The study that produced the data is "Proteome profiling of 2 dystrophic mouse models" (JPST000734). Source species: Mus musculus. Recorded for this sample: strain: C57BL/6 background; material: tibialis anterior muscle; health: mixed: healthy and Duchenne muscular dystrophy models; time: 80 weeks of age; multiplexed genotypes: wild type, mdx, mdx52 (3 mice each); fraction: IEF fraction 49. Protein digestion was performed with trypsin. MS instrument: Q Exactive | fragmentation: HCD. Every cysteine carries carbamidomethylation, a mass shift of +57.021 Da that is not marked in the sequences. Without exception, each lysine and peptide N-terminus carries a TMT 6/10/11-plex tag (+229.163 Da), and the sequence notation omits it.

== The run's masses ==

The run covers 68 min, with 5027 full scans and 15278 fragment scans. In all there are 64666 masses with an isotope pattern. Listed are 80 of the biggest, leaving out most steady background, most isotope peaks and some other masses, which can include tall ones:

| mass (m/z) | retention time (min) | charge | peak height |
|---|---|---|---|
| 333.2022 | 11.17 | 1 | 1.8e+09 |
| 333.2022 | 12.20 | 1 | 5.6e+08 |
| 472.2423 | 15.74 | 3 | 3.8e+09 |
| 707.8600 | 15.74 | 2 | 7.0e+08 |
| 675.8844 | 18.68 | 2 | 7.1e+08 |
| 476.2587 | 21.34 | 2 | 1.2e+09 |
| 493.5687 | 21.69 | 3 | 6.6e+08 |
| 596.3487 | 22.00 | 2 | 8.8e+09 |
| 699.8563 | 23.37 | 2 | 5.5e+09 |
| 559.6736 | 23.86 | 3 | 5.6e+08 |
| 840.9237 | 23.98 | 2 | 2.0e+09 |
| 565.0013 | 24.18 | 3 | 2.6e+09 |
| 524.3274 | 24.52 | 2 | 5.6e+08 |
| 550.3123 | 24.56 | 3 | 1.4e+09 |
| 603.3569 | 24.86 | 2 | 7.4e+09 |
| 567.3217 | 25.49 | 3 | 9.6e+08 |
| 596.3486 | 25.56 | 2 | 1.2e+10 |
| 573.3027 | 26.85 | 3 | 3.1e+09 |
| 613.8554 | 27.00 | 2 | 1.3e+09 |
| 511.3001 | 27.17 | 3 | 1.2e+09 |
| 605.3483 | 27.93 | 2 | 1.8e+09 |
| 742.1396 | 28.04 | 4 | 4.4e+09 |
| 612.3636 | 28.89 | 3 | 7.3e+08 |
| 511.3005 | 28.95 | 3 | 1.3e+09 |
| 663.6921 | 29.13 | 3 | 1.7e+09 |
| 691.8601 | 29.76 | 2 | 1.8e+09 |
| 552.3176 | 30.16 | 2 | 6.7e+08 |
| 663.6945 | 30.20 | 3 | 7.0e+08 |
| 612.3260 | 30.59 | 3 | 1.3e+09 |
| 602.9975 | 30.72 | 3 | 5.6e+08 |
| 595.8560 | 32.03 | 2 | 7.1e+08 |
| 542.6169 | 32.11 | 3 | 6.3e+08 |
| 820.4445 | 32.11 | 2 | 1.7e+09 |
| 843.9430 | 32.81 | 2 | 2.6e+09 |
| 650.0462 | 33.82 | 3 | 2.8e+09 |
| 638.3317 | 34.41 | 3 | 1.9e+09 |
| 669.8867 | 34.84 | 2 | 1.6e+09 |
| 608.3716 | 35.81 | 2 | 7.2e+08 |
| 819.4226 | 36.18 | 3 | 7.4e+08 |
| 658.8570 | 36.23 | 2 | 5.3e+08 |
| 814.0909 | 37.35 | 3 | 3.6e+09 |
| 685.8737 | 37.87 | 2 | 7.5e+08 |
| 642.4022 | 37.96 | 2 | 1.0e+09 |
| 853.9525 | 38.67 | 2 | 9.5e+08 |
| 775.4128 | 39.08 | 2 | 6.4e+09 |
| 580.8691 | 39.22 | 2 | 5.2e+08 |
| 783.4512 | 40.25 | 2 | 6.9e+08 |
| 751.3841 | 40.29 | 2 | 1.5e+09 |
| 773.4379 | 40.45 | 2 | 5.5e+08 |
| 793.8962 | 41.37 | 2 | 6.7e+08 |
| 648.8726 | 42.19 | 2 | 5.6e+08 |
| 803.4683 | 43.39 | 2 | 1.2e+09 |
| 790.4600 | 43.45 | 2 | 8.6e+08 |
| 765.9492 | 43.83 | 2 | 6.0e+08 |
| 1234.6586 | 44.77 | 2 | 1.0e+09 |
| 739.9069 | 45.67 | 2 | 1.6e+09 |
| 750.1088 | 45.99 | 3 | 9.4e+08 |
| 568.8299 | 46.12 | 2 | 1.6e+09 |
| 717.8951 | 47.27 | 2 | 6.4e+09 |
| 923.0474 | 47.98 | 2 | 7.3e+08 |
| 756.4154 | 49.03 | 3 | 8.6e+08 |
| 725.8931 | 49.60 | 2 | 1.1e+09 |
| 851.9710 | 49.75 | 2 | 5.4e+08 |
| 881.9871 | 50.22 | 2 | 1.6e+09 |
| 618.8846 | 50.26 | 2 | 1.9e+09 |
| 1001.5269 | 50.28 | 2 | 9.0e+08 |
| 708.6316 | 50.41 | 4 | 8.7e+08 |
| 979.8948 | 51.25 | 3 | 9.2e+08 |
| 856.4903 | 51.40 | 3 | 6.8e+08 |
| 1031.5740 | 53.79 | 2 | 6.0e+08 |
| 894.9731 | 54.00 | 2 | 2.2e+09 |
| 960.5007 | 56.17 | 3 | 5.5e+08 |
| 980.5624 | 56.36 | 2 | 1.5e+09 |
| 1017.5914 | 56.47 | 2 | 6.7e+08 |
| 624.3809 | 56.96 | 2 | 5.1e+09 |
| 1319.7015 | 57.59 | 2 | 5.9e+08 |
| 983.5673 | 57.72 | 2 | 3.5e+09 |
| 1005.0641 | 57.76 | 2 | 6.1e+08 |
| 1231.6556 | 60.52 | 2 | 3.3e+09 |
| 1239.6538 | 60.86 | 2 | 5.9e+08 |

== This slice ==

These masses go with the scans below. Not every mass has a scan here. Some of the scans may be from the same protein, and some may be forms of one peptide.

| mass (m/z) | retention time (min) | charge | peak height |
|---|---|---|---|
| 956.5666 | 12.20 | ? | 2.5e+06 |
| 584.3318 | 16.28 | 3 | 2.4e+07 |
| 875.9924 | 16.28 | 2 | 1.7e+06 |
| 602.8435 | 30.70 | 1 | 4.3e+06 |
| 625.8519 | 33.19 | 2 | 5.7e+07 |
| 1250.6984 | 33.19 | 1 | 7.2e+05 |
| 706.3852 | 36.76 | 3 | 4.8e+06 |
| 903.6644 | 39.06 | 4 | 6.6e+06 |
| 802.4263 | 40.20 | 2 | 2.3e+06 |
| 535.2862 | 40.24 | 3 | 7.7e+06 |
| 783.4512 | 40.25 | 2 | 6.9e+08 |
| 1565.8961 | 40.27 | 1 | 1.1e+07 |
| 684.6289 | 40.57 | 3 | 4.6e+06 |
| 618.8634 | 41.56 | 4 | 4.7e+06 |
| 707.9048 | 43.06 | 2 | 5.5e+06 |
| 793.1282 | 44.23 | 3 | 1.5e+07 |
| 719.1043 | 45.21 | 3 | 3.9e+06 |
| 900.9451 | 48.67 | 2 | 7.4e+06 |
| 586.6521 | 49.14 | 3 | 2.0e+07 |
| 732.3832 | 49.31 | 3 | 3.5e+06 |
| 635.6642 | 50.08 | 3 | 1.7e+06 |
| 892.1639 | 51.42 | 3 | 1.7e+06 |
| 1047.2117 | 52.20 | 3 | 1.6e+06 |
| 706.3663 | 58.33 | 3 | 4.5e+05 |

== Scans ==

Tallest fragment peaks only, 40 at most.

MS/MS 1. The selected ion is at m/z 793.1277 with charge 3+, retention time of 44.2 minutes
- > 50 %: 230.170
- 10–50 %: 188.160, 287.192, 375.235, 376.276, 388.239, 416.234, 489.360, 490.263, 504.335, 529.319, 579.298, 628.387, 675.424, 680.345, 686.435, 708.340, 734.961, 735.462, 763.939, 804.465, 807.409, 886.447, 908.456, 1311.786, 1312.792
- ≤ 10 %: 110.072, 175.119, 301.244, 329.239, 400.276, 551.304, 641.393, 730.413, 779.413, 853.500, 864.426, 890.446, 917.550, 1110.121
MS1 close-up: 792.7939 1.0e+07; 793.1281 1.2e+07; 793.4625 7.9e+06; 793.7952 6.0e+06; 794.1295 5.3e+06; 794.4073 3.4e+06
Suggested sequence: GEYEVTPPKLEGELK isolated at M+1
Estimated confidence: confident
Matched peaks: [(230.170, "cleaved tag"), (708.340, "b4+"), (376.276, "y1+"), (735.462, "y9++ isotope"), (734.961, "y9++"), (416.234, "b2+"), (807.409, "b5+"), (908.456, "b6+"), (489.360, "y2+"), (675.424, "y4+"), (579.298, "b3+"), (804.465, "y5+"), (680.345, "a4+"), (287.192, "b1+"), (388.239, "a2+"), (686.435, "y8++"), (890.446, "b6-H2O+"), (917.550, "y6+"), (730.413, "b9++"), (551.304, "a3+"), (779.413, "a5+")]

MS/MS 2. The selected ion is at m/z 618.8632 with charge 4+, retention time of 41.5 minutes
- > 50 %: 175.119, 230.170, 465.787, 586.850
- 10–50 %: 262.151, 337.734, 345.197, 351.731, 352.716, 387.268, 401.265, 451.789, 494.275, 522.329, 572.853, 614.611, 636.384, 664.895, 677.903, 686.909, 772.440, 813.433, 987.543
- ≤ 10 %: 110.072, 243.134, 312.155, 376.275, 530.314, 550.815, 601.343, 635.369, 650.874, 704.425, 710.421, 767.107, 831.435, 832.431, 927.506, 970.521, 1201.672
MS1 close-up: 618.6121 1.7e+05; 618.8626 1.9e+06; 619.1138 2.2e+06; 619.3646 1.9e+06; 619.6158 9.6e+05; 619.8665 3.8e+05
Suggested sequence: DKVELEVTLPGEGKDR
Estimated confidence: confident
Matched peaks: [(586.850, "b6++"), (175.119, "y1+"), (465.787, "b4++"), (230.170, "cleaved tag"), (677.903, "b8-H2O++"), (987.543, "y7+"), (494.275, "y7++"), (636.384, "b7++"), (345.197, "b1+"), (352.716, "y4++"), (686.909, "b8++"), (522.329, "b5++"), (813.433, "int. PGEGKD"), (351.731, "b2++"), (614.611, "prec-NH3++++"), (401.265, "b3++"), (970.521, "y7-NH3+"), (243.134, "int. EL"), (650.874, "y10++"), (601.343, "y9++"), (704.425, "y4+"), (530.314, "int. GKD"), (1201.672, "y9+"), (550.815, "y8++")]

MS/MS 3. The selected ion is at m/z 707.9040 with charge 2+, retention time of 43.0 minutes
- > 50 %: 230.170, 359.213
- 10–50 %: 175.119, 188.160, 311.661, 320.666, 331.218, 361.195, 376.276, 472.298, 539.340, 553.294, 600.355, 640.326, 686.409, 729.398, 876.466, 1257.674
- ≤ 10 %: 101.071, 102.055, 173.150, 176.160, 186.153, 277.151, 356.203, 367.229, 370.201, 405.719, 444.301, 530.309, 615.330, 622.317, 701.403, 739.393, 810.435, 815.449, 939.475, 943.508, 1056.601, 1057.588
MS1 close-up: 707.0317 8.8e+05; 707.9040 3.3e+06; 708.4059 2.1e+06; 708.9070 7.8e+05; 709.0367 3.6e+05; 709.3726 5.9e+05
Suggested sequence: ELQEFYK
Estimated confidence: confident
Matched peaks: [(230.170, "cleaved tag"), (359.213, "b1+"), (376.276, "y1+"), (331.218, "a1+"), (729.398, "b4+"), (472.298, "b2+"), (600.355, "b3+"), (539.340, "y2+"), (686.409, "y3+"), (876.466, "b5+"), (1056.601, "y6+"), (815.449, "y4+"), (444.301, "a2+"), (102.055, "imm E"), (943.508, "y5+"), (101.071, "imm Q"), (701.403, "a4+")]

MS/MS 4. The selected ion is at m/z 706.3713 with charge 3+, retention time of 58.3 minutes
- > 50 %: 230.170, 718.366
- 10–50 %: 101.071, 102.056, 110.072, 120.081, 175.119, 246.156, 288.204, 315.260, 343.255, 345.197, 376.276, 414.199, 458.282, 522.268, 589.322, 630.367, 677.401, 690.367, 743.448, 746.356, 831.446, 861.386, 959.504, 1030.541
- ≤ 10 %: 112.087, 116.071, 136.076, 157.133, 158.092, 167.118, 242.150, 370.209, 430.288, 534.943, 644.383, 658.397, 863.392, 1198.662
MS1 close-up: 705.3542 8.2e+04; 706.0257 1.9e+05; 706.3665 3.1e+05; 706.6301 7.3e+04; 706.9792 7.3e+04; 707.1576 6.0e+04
Suggested sequence: DLMELQALIDSHFEAR
Estimated confidence: confident
Matched peaks: [(718.366, "b4+"), (230.170, "cleaved tag"), (175.119, "y1+"), (589.322, "b3+"), (458.282, "b2+"), (246.156, "y2+"), (110.072, "imm H"), (746.356, "y6+"), (345.197, "b1+"), (120.081, "imm F"), (1030.541, "b7+"), (861.386, "y7+"), (522.268, "y4+"), (101.071, "imm Q"), (102.056, "imm E"), (831.446, "b5+"), (959.504, "b6+"), (690.367, "a4+"), (158.092, "y1-NH3+"), (430.288, "a2+"), (112.087, "imm R-NH3"), (242.150, "int. LQ")]

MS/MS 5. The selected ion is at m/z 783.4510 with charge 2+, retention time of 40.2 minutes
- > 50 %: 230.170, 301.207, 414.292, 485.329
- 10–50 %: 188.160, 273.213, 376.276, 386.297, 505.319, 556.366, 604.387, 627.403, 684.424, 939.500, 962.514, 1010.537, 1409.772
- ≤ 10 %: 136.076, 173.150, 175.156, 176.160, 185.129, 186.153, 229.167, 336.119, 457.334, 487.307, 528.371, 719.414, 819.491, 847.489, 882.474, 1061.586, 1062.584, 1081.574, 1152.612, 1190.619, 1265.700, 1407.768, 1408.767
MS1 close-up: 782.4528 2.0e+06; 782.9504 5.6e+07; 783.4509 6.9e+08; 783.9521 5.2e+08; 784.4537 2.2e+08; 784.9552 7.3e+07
Suggested sequence: ALAAAGYDVEK
Estimated confidence: confident
Matched peaks: [(230.170, "cleaved tag"), (301.207, "b1+"), (485.329, "b3+"), (414.292, "b2+"), (376.276, "y1+"), (556.366, "b4+"), (604.387, "y3+"), (273.213, "a1+"), (962.514, "b8+"), (627.403, "b5+"), (505.319, "y2+"), (386.297, "a2+"), (684.424, "b6+"), (939.500, "y6+"), (1010.537, "y7+"), (457.334, "a3+"), (719.414, "y4+"), (1081.574, "y8+"), (1152.612, "y9+"), (1265.700, "y10+"), (882.474, "y5+"), (819.491, "a7+"), (487.307, "y2-H2O+"), (528.371, "a4+"), (136.076, "imm Y"), (847.489, "b7+"), (336.119, "int. GYD"), (1062.584, "b9+ isotope"), (1190.619, "b10+"), (185.129, "int. LA"), (1061.586, "b9+")]

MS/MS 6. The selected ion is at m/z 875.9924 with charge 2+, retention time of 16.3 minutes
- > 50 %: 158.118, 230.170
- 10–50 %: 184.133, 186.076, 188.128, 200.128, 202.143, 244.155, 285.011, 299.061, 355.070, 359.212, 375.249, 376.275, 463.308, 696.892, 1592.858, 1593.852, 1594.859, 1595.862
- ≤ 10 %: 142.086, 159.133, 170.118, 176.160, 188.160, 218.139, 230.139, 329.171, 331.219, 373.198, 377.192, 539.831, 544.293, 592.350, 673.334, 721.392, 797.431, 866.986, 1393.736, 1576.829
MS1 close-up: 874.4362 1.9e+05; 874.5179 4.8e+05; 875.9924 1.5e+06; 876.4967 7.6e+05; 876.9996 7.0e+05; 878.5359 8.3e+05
Suggested sequence: EGQEKEESK
Estimated confidence: confident
Matched peaks: [(230.170, "cleaved tag"), (463.308, "y2+"), (696.892, "y8++"), (359.212, "b1+"), (376.275, "y1+"), (673.334, "b4+"), (866.986, "prec-H2O++"), (331.219, "a1+"), (721.392, "y4+"), (539.831, "y5++"), (544.293, "b3+"), (592.350, "y3+")]

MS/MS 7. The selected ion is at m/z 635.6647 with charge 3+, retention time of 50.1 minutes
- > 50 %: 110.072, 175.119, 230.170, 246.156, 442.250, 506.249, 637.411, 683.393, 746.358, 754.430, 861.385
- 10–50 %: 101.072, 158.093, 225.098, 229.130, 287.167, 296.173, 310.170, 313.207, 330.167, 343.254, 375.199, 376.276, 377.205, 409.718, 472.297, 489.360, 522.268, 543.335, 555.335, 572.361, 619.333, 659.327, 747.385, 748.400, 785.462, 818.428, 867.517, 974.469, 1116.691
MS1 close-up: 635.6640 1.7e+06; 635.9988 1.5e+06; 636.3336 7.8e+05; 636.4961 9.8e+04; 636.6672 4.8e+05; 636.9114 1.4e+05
Compared with scan 4, the neutral mass is about 212.12 Da lighter. The peaks in common include scan 4's y1+, y2+, y4+, y6+ and y7+. Moved by the same mass: that scan's b3+ to 377.205 (b1+ here), b4+ to 506.249 (b2+ here), b5+ to 619.333 (b3+ here), b6+ to 747.385 (b4+ here), b7+ to 818.428 (b5+ here).
Suggested sequence: M(ox)ELQALIDSHFEAR
Estimated confidence: confident
Matched peaks: [(246.156, "y2+"), (506.249, "b2+"), (230.170, "cleaved tag"), (683.393, "b4-CH4SO+"), (110.072, "imm H"), (746.358, "y6+"), (754.430, "b5-CH4SO+"), (442.250, "b2-CH4SO+"), (861.385, "y7+"), (175.119, "y1+"), (522.268, "y4+"), (619.333, "b3+"), (818.428, "b5+"), (555.335, "b3-CH4SO+"), (974.469, "y8+"), (747.385, "b4+"), (225.098, "int. SH"), (330.167, "y5++"), (867.517, "b6-CH4SO+"), (659.327, "y5+"), (101.072, "imm Q"), (375.199, "y3+"), (377.205, "b1+"), (229.130, "y2-NH3+"), (158.093, "y1-NH3+")]

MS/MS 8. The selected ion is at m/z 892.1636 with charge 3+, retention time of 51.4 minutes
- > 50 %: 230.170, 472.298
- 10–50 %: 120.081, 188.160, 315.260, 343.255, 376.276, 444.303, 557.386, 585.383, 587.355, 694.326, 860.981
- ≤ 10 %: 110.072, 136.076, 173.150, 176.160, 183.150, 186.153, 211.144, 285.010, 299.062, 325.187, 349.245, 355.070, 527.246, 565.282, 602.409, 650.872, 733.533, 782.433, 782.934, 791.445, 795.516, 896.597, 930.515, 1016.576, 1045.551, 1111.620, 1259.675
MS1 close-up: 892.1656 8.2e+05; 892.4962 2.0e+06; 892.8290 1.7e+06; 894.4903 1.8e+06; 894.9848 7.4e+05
Suggested sequence: LEIPLNSDFQDNYYKK
Estimated confidence: confident
Matched peaks: [(230.170, "cleaved tag"), (472.298, "b2+"), (585.383, "b3+"), (376.276, "y1+"), (343.255, "b1+"), (587.355, "y5++"), (315.260, "a1+"), (444.303, "a2+"), (120.081, "imm F"), (557.386, "a3+"), (183.150, "int. IP-CO"), (136.076, "imm Y"), (1045.551, "y13++"), (211.144, "int. IP"), (733.533, "y2+"), (896.597, "y3+"), (782.934, "y8++ isotope"), (325.187, "int. PLN"), (527.246, "int. PLNSD"), (1111.620, "b8+"), (795.516, "b5+"), (782.433, "y8++")]

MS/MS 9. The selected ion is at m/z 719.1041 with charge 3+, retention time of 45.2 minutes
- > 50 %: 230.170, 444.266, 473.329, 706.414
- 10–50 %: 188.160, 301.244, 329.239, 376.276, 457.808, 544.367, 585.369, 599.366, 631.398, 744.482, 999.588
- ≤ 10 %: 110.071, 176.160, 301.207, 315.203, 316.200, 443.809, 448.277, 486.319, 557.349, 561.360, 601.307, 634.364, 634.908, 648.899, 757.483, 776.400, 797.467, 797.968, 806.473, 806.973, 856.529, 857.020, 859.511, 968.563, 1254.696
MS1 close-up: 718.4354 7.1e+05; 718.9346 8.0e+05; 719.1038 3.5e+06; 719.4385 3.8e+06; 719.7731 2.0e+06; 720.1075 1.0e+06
Suggested sequence: VDLKGPEVDISAPK
Estimated confidence: confident
Matched peaks: [(473.329, "y2+"), (230.170, "cleaved tag"), (444.266, "b2+"), (706.414, "b9++"), (599.366, "b7++"), (376.276, "y1+"), (631.398, "y4+"), (744.482, "y5+"), (544.367, "y3+"), (301.244, "a1+"), (329.239, "b1+"), (457.808, "b4++"), (486.319, "b5++"), (316.200, "y4++"), (648.899, "b8++"), (797.968, "b11-H2O++ isotope"), (859.511, "y6+"), (806.973, "b11++ isotope"), (557.349, "b3+"), (806.473, "b11++"), (856.529, "y12++"), (797.467, "b11-H2O++")]

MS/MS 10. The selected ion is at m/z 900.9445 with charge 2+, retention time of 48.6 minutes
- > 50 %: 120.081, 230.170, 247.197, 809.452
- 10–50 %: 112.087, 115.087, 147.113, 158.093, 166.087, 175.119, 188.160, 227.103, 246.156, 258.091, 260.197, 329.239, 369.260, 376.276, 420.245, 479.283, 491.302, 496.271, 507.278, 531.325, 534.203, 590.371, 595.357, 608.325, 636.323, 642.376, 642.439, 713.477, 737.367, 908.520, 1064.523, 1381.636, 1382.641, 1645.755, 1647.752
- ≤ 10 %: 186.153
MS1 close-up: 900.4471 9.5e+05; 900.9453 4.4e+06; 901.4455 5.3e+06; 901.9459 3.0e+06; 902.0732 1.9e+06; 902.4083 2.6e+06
Suggested sequence: W(kyn)SETPCFEIATAR
Estimated confidence: fairly confident
Matched peaks: [(230.170, "cleaved tag"), (120.081, "imm F"), (420.245, "b1+"), (175.119, "y1+"), (737.367, "b4+"), (636.323, "b3+"), (507.278, "b2+"), (531.325, "y5+"), (1064.523, "y9+"), (158.093, "y1-NH3+"), (608.325, "a3+"), (534.203, "int. PCFE"), (479.283, "a2+"), (1382.641, "y12+ isotope"), (112.087, "imm R-NH3"), (246.156, "y2+"), (1381.636, "y12+")]

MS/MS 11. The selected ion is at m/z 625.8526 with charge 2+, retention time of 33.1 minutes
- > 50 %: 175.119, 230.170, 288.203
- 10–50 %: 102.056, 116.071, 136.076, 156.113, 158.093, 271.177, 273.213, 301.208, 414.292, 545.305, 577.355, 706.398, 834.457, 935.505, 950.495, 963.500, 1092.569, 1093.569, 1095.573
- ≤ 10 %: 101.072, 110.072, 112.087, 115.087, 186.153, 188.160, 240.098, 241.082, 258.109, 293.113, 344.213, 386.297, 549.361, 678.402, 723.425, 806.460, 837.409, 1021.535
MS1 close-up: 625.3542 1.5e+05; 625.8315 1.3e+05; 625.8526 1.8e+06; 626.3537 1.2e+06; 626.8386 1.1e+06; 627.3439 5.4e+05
Suggested sequence: ALYEQEIR
Estimated confidence: confident
Matched peaks: [(288.203, "y2+"), (175.119, "y1+"), (230.170, "cleaved tag"), (414.292, "b2+"), (301.208, "b1+"), (706.398, "b4+"), (577.355, "b3+"), (963.500, "b6+"), (273.213, "a1+"), (834.457, "b5+"), (158.093, "y1-NH3+"), (545.305, "y4+"), (271.177, "y2-NH3+"), (136.076, "imm Y"), (102.056, "imm E"), (950.495, "y7+"), (935.505, "a6+"), (240.098, "int. EQ-H2O"), (112.087, "imm R-NH3"), (386.297, "a2+"), (258.109, "int. EQ"), (678.402, "a4+"), (837.409, "y6+"), (549.361, "a3+"), (101.072, "imm Q"), (806.460, "a5+"), (293.113, "int. YE")]

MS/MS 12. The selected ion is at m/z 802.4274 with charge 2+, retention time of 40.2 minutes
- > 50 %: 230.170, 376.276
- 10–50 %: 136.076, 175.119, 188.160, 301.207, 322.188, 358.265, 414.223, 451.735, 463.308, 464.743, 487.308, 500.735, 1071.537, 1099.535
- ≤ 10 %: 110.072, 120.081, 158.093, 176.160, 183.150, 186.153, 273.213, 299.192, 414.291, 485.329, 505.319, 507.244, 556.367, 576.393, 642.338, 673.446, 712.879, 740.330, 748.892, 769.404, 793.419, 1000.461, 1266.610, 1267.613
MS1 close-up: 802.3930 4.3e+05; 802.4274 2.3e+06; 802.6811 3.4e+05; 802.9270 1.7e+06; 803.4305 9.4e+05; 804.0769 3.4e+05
Compared with scan 5, this peptide measures about 37.95 Da heavier. The peaks in common include that scan's b1+, b2+, b3+, b4+, y1+ and y2+. Shifted by that mass: scan 5's b8+ to 1000.461, b9+ to 1099.535.
Suggested sequence: ALAAAGYDVEK plus a calcium ion in place of two protons (+37.947 Da), site not determined
Estimated confidence: fairly confident
Matched peaks: [(230.170, "cleaved tag"), (376.276, "y1+"), (1071.537, "a9+"), (301.207, "b1+"), (487.308, "y2-H2O+"), (358.265, "y1-H2O+"), (1099.535, "b9+"), (136.076, "imm Y"), (273.213, "a1+"), (485.329, "b3+"), (556.367, "b4+"), (505.319, "y2+"), (414.291, "b2+"), (793.419, "prec-H2O++"), (740.330, "y4-NH3+"), (1000.461, "b8+")]

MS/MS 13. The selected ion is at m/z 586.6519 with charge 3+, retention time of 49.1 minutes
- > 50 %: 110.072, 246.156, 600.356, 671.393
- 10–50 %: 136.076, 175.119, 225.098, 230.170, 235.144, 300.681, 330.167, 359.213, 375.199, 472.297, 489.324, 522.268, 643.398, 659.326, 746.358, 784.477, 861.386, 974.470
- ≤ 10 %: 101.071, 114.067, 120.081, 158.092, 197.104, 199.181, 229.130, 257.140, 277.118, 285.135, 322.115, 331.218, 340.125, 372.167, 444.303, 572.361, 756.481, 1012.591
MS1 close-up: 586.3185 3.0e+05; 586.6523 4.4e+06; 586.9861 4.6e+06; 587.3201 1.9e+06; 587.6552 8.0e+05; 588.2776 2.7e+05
Relative to scan 4, the neutral mass is about 359.16 Da lighter. The peaks in common include scan 4's y1+, y2+, y4+, y6+ and y7+. Moved by the same mass: scan 4's b4+ to 359.213 (b1+ here), b5+ to 472.297 (b2+ here), b6+ to 600.356 (b3+ here), b7+ to 671.393 (b4+ here).
Suggested sequence: ELQALIDSHFEAR
Estimated confidence: confident
Matched peaks: [(600.356, "b3+"), (671.393, "b4+"), (246.156, "y2+"), (110.072, "imm H"), (472.297, "b2+"), (522.268, "y4+"), (359.213, "b1+"), (746.358, "y6+"), (175.119, "y1+"), (784.477, "b5+"), (861.386, "y7+"), (225.098, "int. SH"), (643.398, "a4+"), (330.167, "y5++"), (230.170, "cleaved tag"), (375.199, "y3+"), (659.326, "y5+"), (974.470, "y8+"), (572.361, "a3+"), (285.135, "int. HF"), (331.218, "a1+"), (158.092, "y1-NH3+"), (229.130, "y2-NH3+"), (340.125, "int. DSH"), (101.071, "imm Q"), (444.303, "a2+"), (756.481, "a5+"), (197.104, "int. SH-CO"), (372.167, "int. SHF"), (277.118, "int. FE"), (1012.591, "b7+"), (322.115, "int. DSH-H2O"), (257.140, "int. HF-CO"), (120.081, "imm F")]

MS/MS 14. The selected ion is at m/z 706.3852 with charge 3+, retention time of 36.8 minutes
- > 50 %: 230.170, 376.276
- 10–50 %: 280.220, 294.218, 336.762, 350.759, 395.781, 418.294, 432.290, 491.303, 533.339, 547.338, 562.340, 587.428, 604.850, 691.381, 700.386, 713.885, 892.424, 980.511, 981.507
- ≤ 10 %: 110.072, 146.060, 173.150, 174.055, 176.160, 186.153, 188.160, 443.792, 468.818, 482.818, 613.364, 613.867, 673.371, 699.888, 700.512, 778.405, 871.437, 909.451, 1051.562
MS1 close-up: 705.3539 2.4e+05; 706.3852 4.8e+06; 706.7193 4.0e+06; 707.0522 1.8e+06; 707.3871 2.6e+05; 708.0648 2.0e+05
Suggested sequence: KLYTEDW(diox)EADK
Estimated confidence: fairly confident
Matched peaks: [(230.170, "cleaved tag"), (376.276, "y1+"), (604.850, "b6++"), (562.340, "y3+"), (294.218, "b1++"), (350.759, "b2++"), (491.303, "y2+"), (432.290, "b3++"), (587.428, "b1+"), (713.885, "b7++"), (892.424, "y5-NH3+"), (700.386, "prec-H2O+++"), (547.338, "b5++"), (691.381, "y4+"), (482.818, "b4++"), (778.405, "b8++"), (909.451, "y5+"), (700.512, "b2+"), (871.437, "b10++"), (673.371, "y4-H2O+")]

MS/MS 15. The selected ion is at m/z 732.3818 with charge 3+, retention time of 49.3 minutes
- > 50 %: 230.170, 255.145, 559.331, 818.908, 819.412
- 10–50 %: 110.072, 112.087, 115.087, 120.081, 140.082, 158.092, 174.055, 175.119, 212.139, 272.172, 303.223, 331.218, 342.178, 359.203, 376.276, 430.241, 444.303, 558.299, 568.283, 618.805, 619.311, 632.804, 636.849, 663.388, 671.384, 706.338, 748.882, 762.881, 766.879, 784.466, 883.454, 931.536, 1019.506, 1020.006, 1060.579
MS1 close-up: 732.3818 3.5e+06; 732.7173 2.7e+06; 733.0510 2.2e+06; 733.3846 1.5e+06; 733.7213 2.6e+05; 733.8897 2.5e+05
Suggested sequence: TLDSW(diox)RDEFLIQASPR
Estimated confidence: fairly confident
Matched peaks: [(559.331, "b3+"), (230.170, "cleaved tag"), (255.145, "y2-NH3+"), (819.412, "y13++ isotope"), (818.908, "y13++"), (175.119, "y1+"), (671.384, "y6+"), (120.081, "imm F"), (558.299, "y5+"), (931.536, "y8+"), (706.338, "b9++"), (762.881, "b10++"), (331.218, "b1+"), (568.283, "b7++"), (784.466, "y7+"), (272.172, "y2+"), (632.804, "b8++"), (883.454, "b12++"), (158.092, "y1-NH3+"), (430.241, "y4+"), (766.879, "y12-NH3++"), (444.303, "b2+"), (1060.579, "y9+"), (303.223, "a1+"), (112.087, "imm R-NH3"), (359.203, "y3+"), (342.178, "y3-NH3+")]

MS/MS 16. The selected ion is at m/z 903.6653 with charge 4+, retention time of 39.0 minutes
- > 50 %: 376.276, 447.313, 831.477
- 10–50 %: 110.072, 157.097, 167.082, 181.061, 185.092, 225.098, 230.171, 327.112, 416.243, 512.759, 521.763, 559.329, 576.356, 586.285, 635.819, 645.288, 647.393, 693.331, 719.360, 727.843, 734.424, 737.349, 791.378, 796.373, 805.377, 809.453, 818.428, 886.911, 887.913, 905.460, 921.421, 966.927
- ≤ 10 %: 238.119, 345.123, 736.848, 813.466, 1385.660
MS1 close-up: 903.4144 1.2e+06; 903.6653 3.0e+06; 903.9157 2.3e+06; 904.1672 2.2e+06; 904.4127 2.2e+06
Suggested sequence: SLECVSHEVDSHYCPSCLENM(ox)PSAEAK isolated at M+1
Estimated confidence: leaning
Other candidates: SLECVSHEVDSHYCP(ox)SCLENMPSAEAK isolated at M+1 (doubtful)
Positional isomers that this scan does not fully resolve.
Matched peaks (first sequence): [(831.477, "y6+"), (447.313, "y2+"), (376.276, "y1+"), (110.072, "imm H"), (647.393, "y4+"), (576.356, "y3+"), (230.171, "cleaved tag"), (586.285, "b8++"), (734.424, "y5+"), (693.331, "b10++"), (905.460, "b6+"), (719.360, "b4+"), (791.378, "y12++"), (818.428, "b5+"), (559.329, "b3+"), (521.763, "b7++"), (185.092, "int. PS"), (416.243, "y6++"), (805.377, "b12++"), (727.843, "b11-H2O++"), (966.927, "b14++"), (157.097, "int. PS-CO"), (796.373, "b12-H2O++"), (886.911, "b13++"), (225.098, "int. SH"), (635.819, "b9++"), (327.112, "int. CPS-H2O"), (167.082, "int. PS-H2O"), (512.759, "b7-H2O++"), (737.349, "b11++ isotope"), (345.123, "int. CPS"), (736.848, "b11++"), (1385.660, "b10+"), (813.466, "y6-H2O+")]

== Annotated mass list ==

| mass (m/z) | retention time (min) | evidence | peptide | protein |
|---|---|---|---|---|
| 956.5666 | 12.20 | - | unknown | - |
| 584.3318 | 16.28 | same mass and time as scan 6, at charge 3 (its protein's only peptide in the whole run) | EGQEKEESK | Psmd7 (rests on one peptide) |
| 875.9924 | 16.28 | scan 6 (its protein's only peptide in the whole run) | EGQEKEESK | Psmd7 (rests on one peptide) |
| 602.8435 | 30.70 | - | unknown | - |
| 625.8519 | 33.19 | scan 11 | ALYEQEIR | Nefl |
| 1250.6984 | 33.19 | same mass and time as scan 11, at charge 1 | ALYEQEIR | Nefl |
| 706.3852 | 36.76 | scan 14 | KLYTEDW(diox)EADK | Neb |
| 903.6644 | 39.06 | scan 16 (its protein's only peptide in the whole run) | SLECVSHEVDSHYCPSCLENM(ox)PSAEAK isolated at M+1 (site uncertain) | Dctn4 (rests on one peptide) |
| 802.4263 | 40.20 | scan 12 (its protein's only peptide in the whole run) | ALAAAGYDVEK and a calcium ion in place of two protons (+37.947 Da), position not fixed by the fragments | H1-2 (or a close relative) (rests on one peptide) |
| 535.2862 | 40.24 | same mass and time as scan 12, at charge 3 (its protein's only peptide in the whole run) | ALAAAGYDVEK, carrying a calcium ion in place of two protons (+37.947 Da) at an undetermined site | H1-2 (or a close relative) (rests on one peptide) |
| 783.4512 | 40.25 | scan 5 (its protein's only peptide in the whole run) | ALAAAGYDVEK | H1-2 (or a close relative) (rests on one peptide) |
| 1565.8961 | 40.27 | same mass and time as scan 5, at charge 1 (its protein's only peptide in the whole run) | ALAAAGYDVEK | H1-2 (or a close relative) (rests on one peptide) |
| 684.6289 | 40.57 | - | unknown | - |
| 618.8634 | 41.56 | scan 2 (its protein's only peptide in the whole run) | DKVELEVTLPGEGKDR | Ago2 (rests on one peptide) |
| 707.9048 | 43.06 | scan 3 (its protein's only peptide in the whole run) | ELQEFYK | Cd9 (rests on one peptide) |
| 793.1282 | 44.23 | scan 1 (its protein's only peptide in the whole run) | GEYEVTPPKLEGELK isolated at M+1 | Ahnak (rests on one peptide) |
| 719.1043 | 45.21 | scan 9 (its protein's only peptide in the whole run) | VDLKGPEVDISAPK | Ahnak (rests on one peptide) |
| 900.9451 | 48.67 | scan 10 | W(kyn)SETPCFEIATAR | Neb |
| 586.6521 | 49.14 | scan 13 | ELQALIDSHFEAR | Tnnt3 |
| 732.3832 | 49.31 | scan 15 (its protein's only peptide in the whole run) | TLDSW(diox)RDEFLIQASPR | Rab7a (rests on one peptide) |
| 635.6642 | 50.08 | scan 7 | M(ox)ELQALIDSHFEAR | Tnnt3 |
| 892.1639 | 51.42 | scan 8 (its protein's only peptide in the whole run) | LEIPLNSDFQDNYYKK | Csf1r (rests on one peptide) |
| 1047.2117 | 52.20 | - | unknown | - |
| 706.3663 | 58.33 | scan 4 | DLMELQALIDSHFEAR | Tnnt3 |

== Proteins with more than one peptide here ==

- Scans 1 and 9: 2 peptides of AHNAK nucleoprotein (Ahnak, E9Q616). These scans cover residues 714-728 and 3055-3068 of its 5656 residues.
- Scans 4, 7 and 13: 3 peptides of Troponin T, fast skeletal muscle (Tnnt3, Q9QZ47). These scans cover residues 81-96 of its 272 residues.
- Scans 10 and 14: 2 peptides of Nebulin (Neb, A0A571BF58). These scans cover residues 200-210 and 284-296 of its 7523 residues.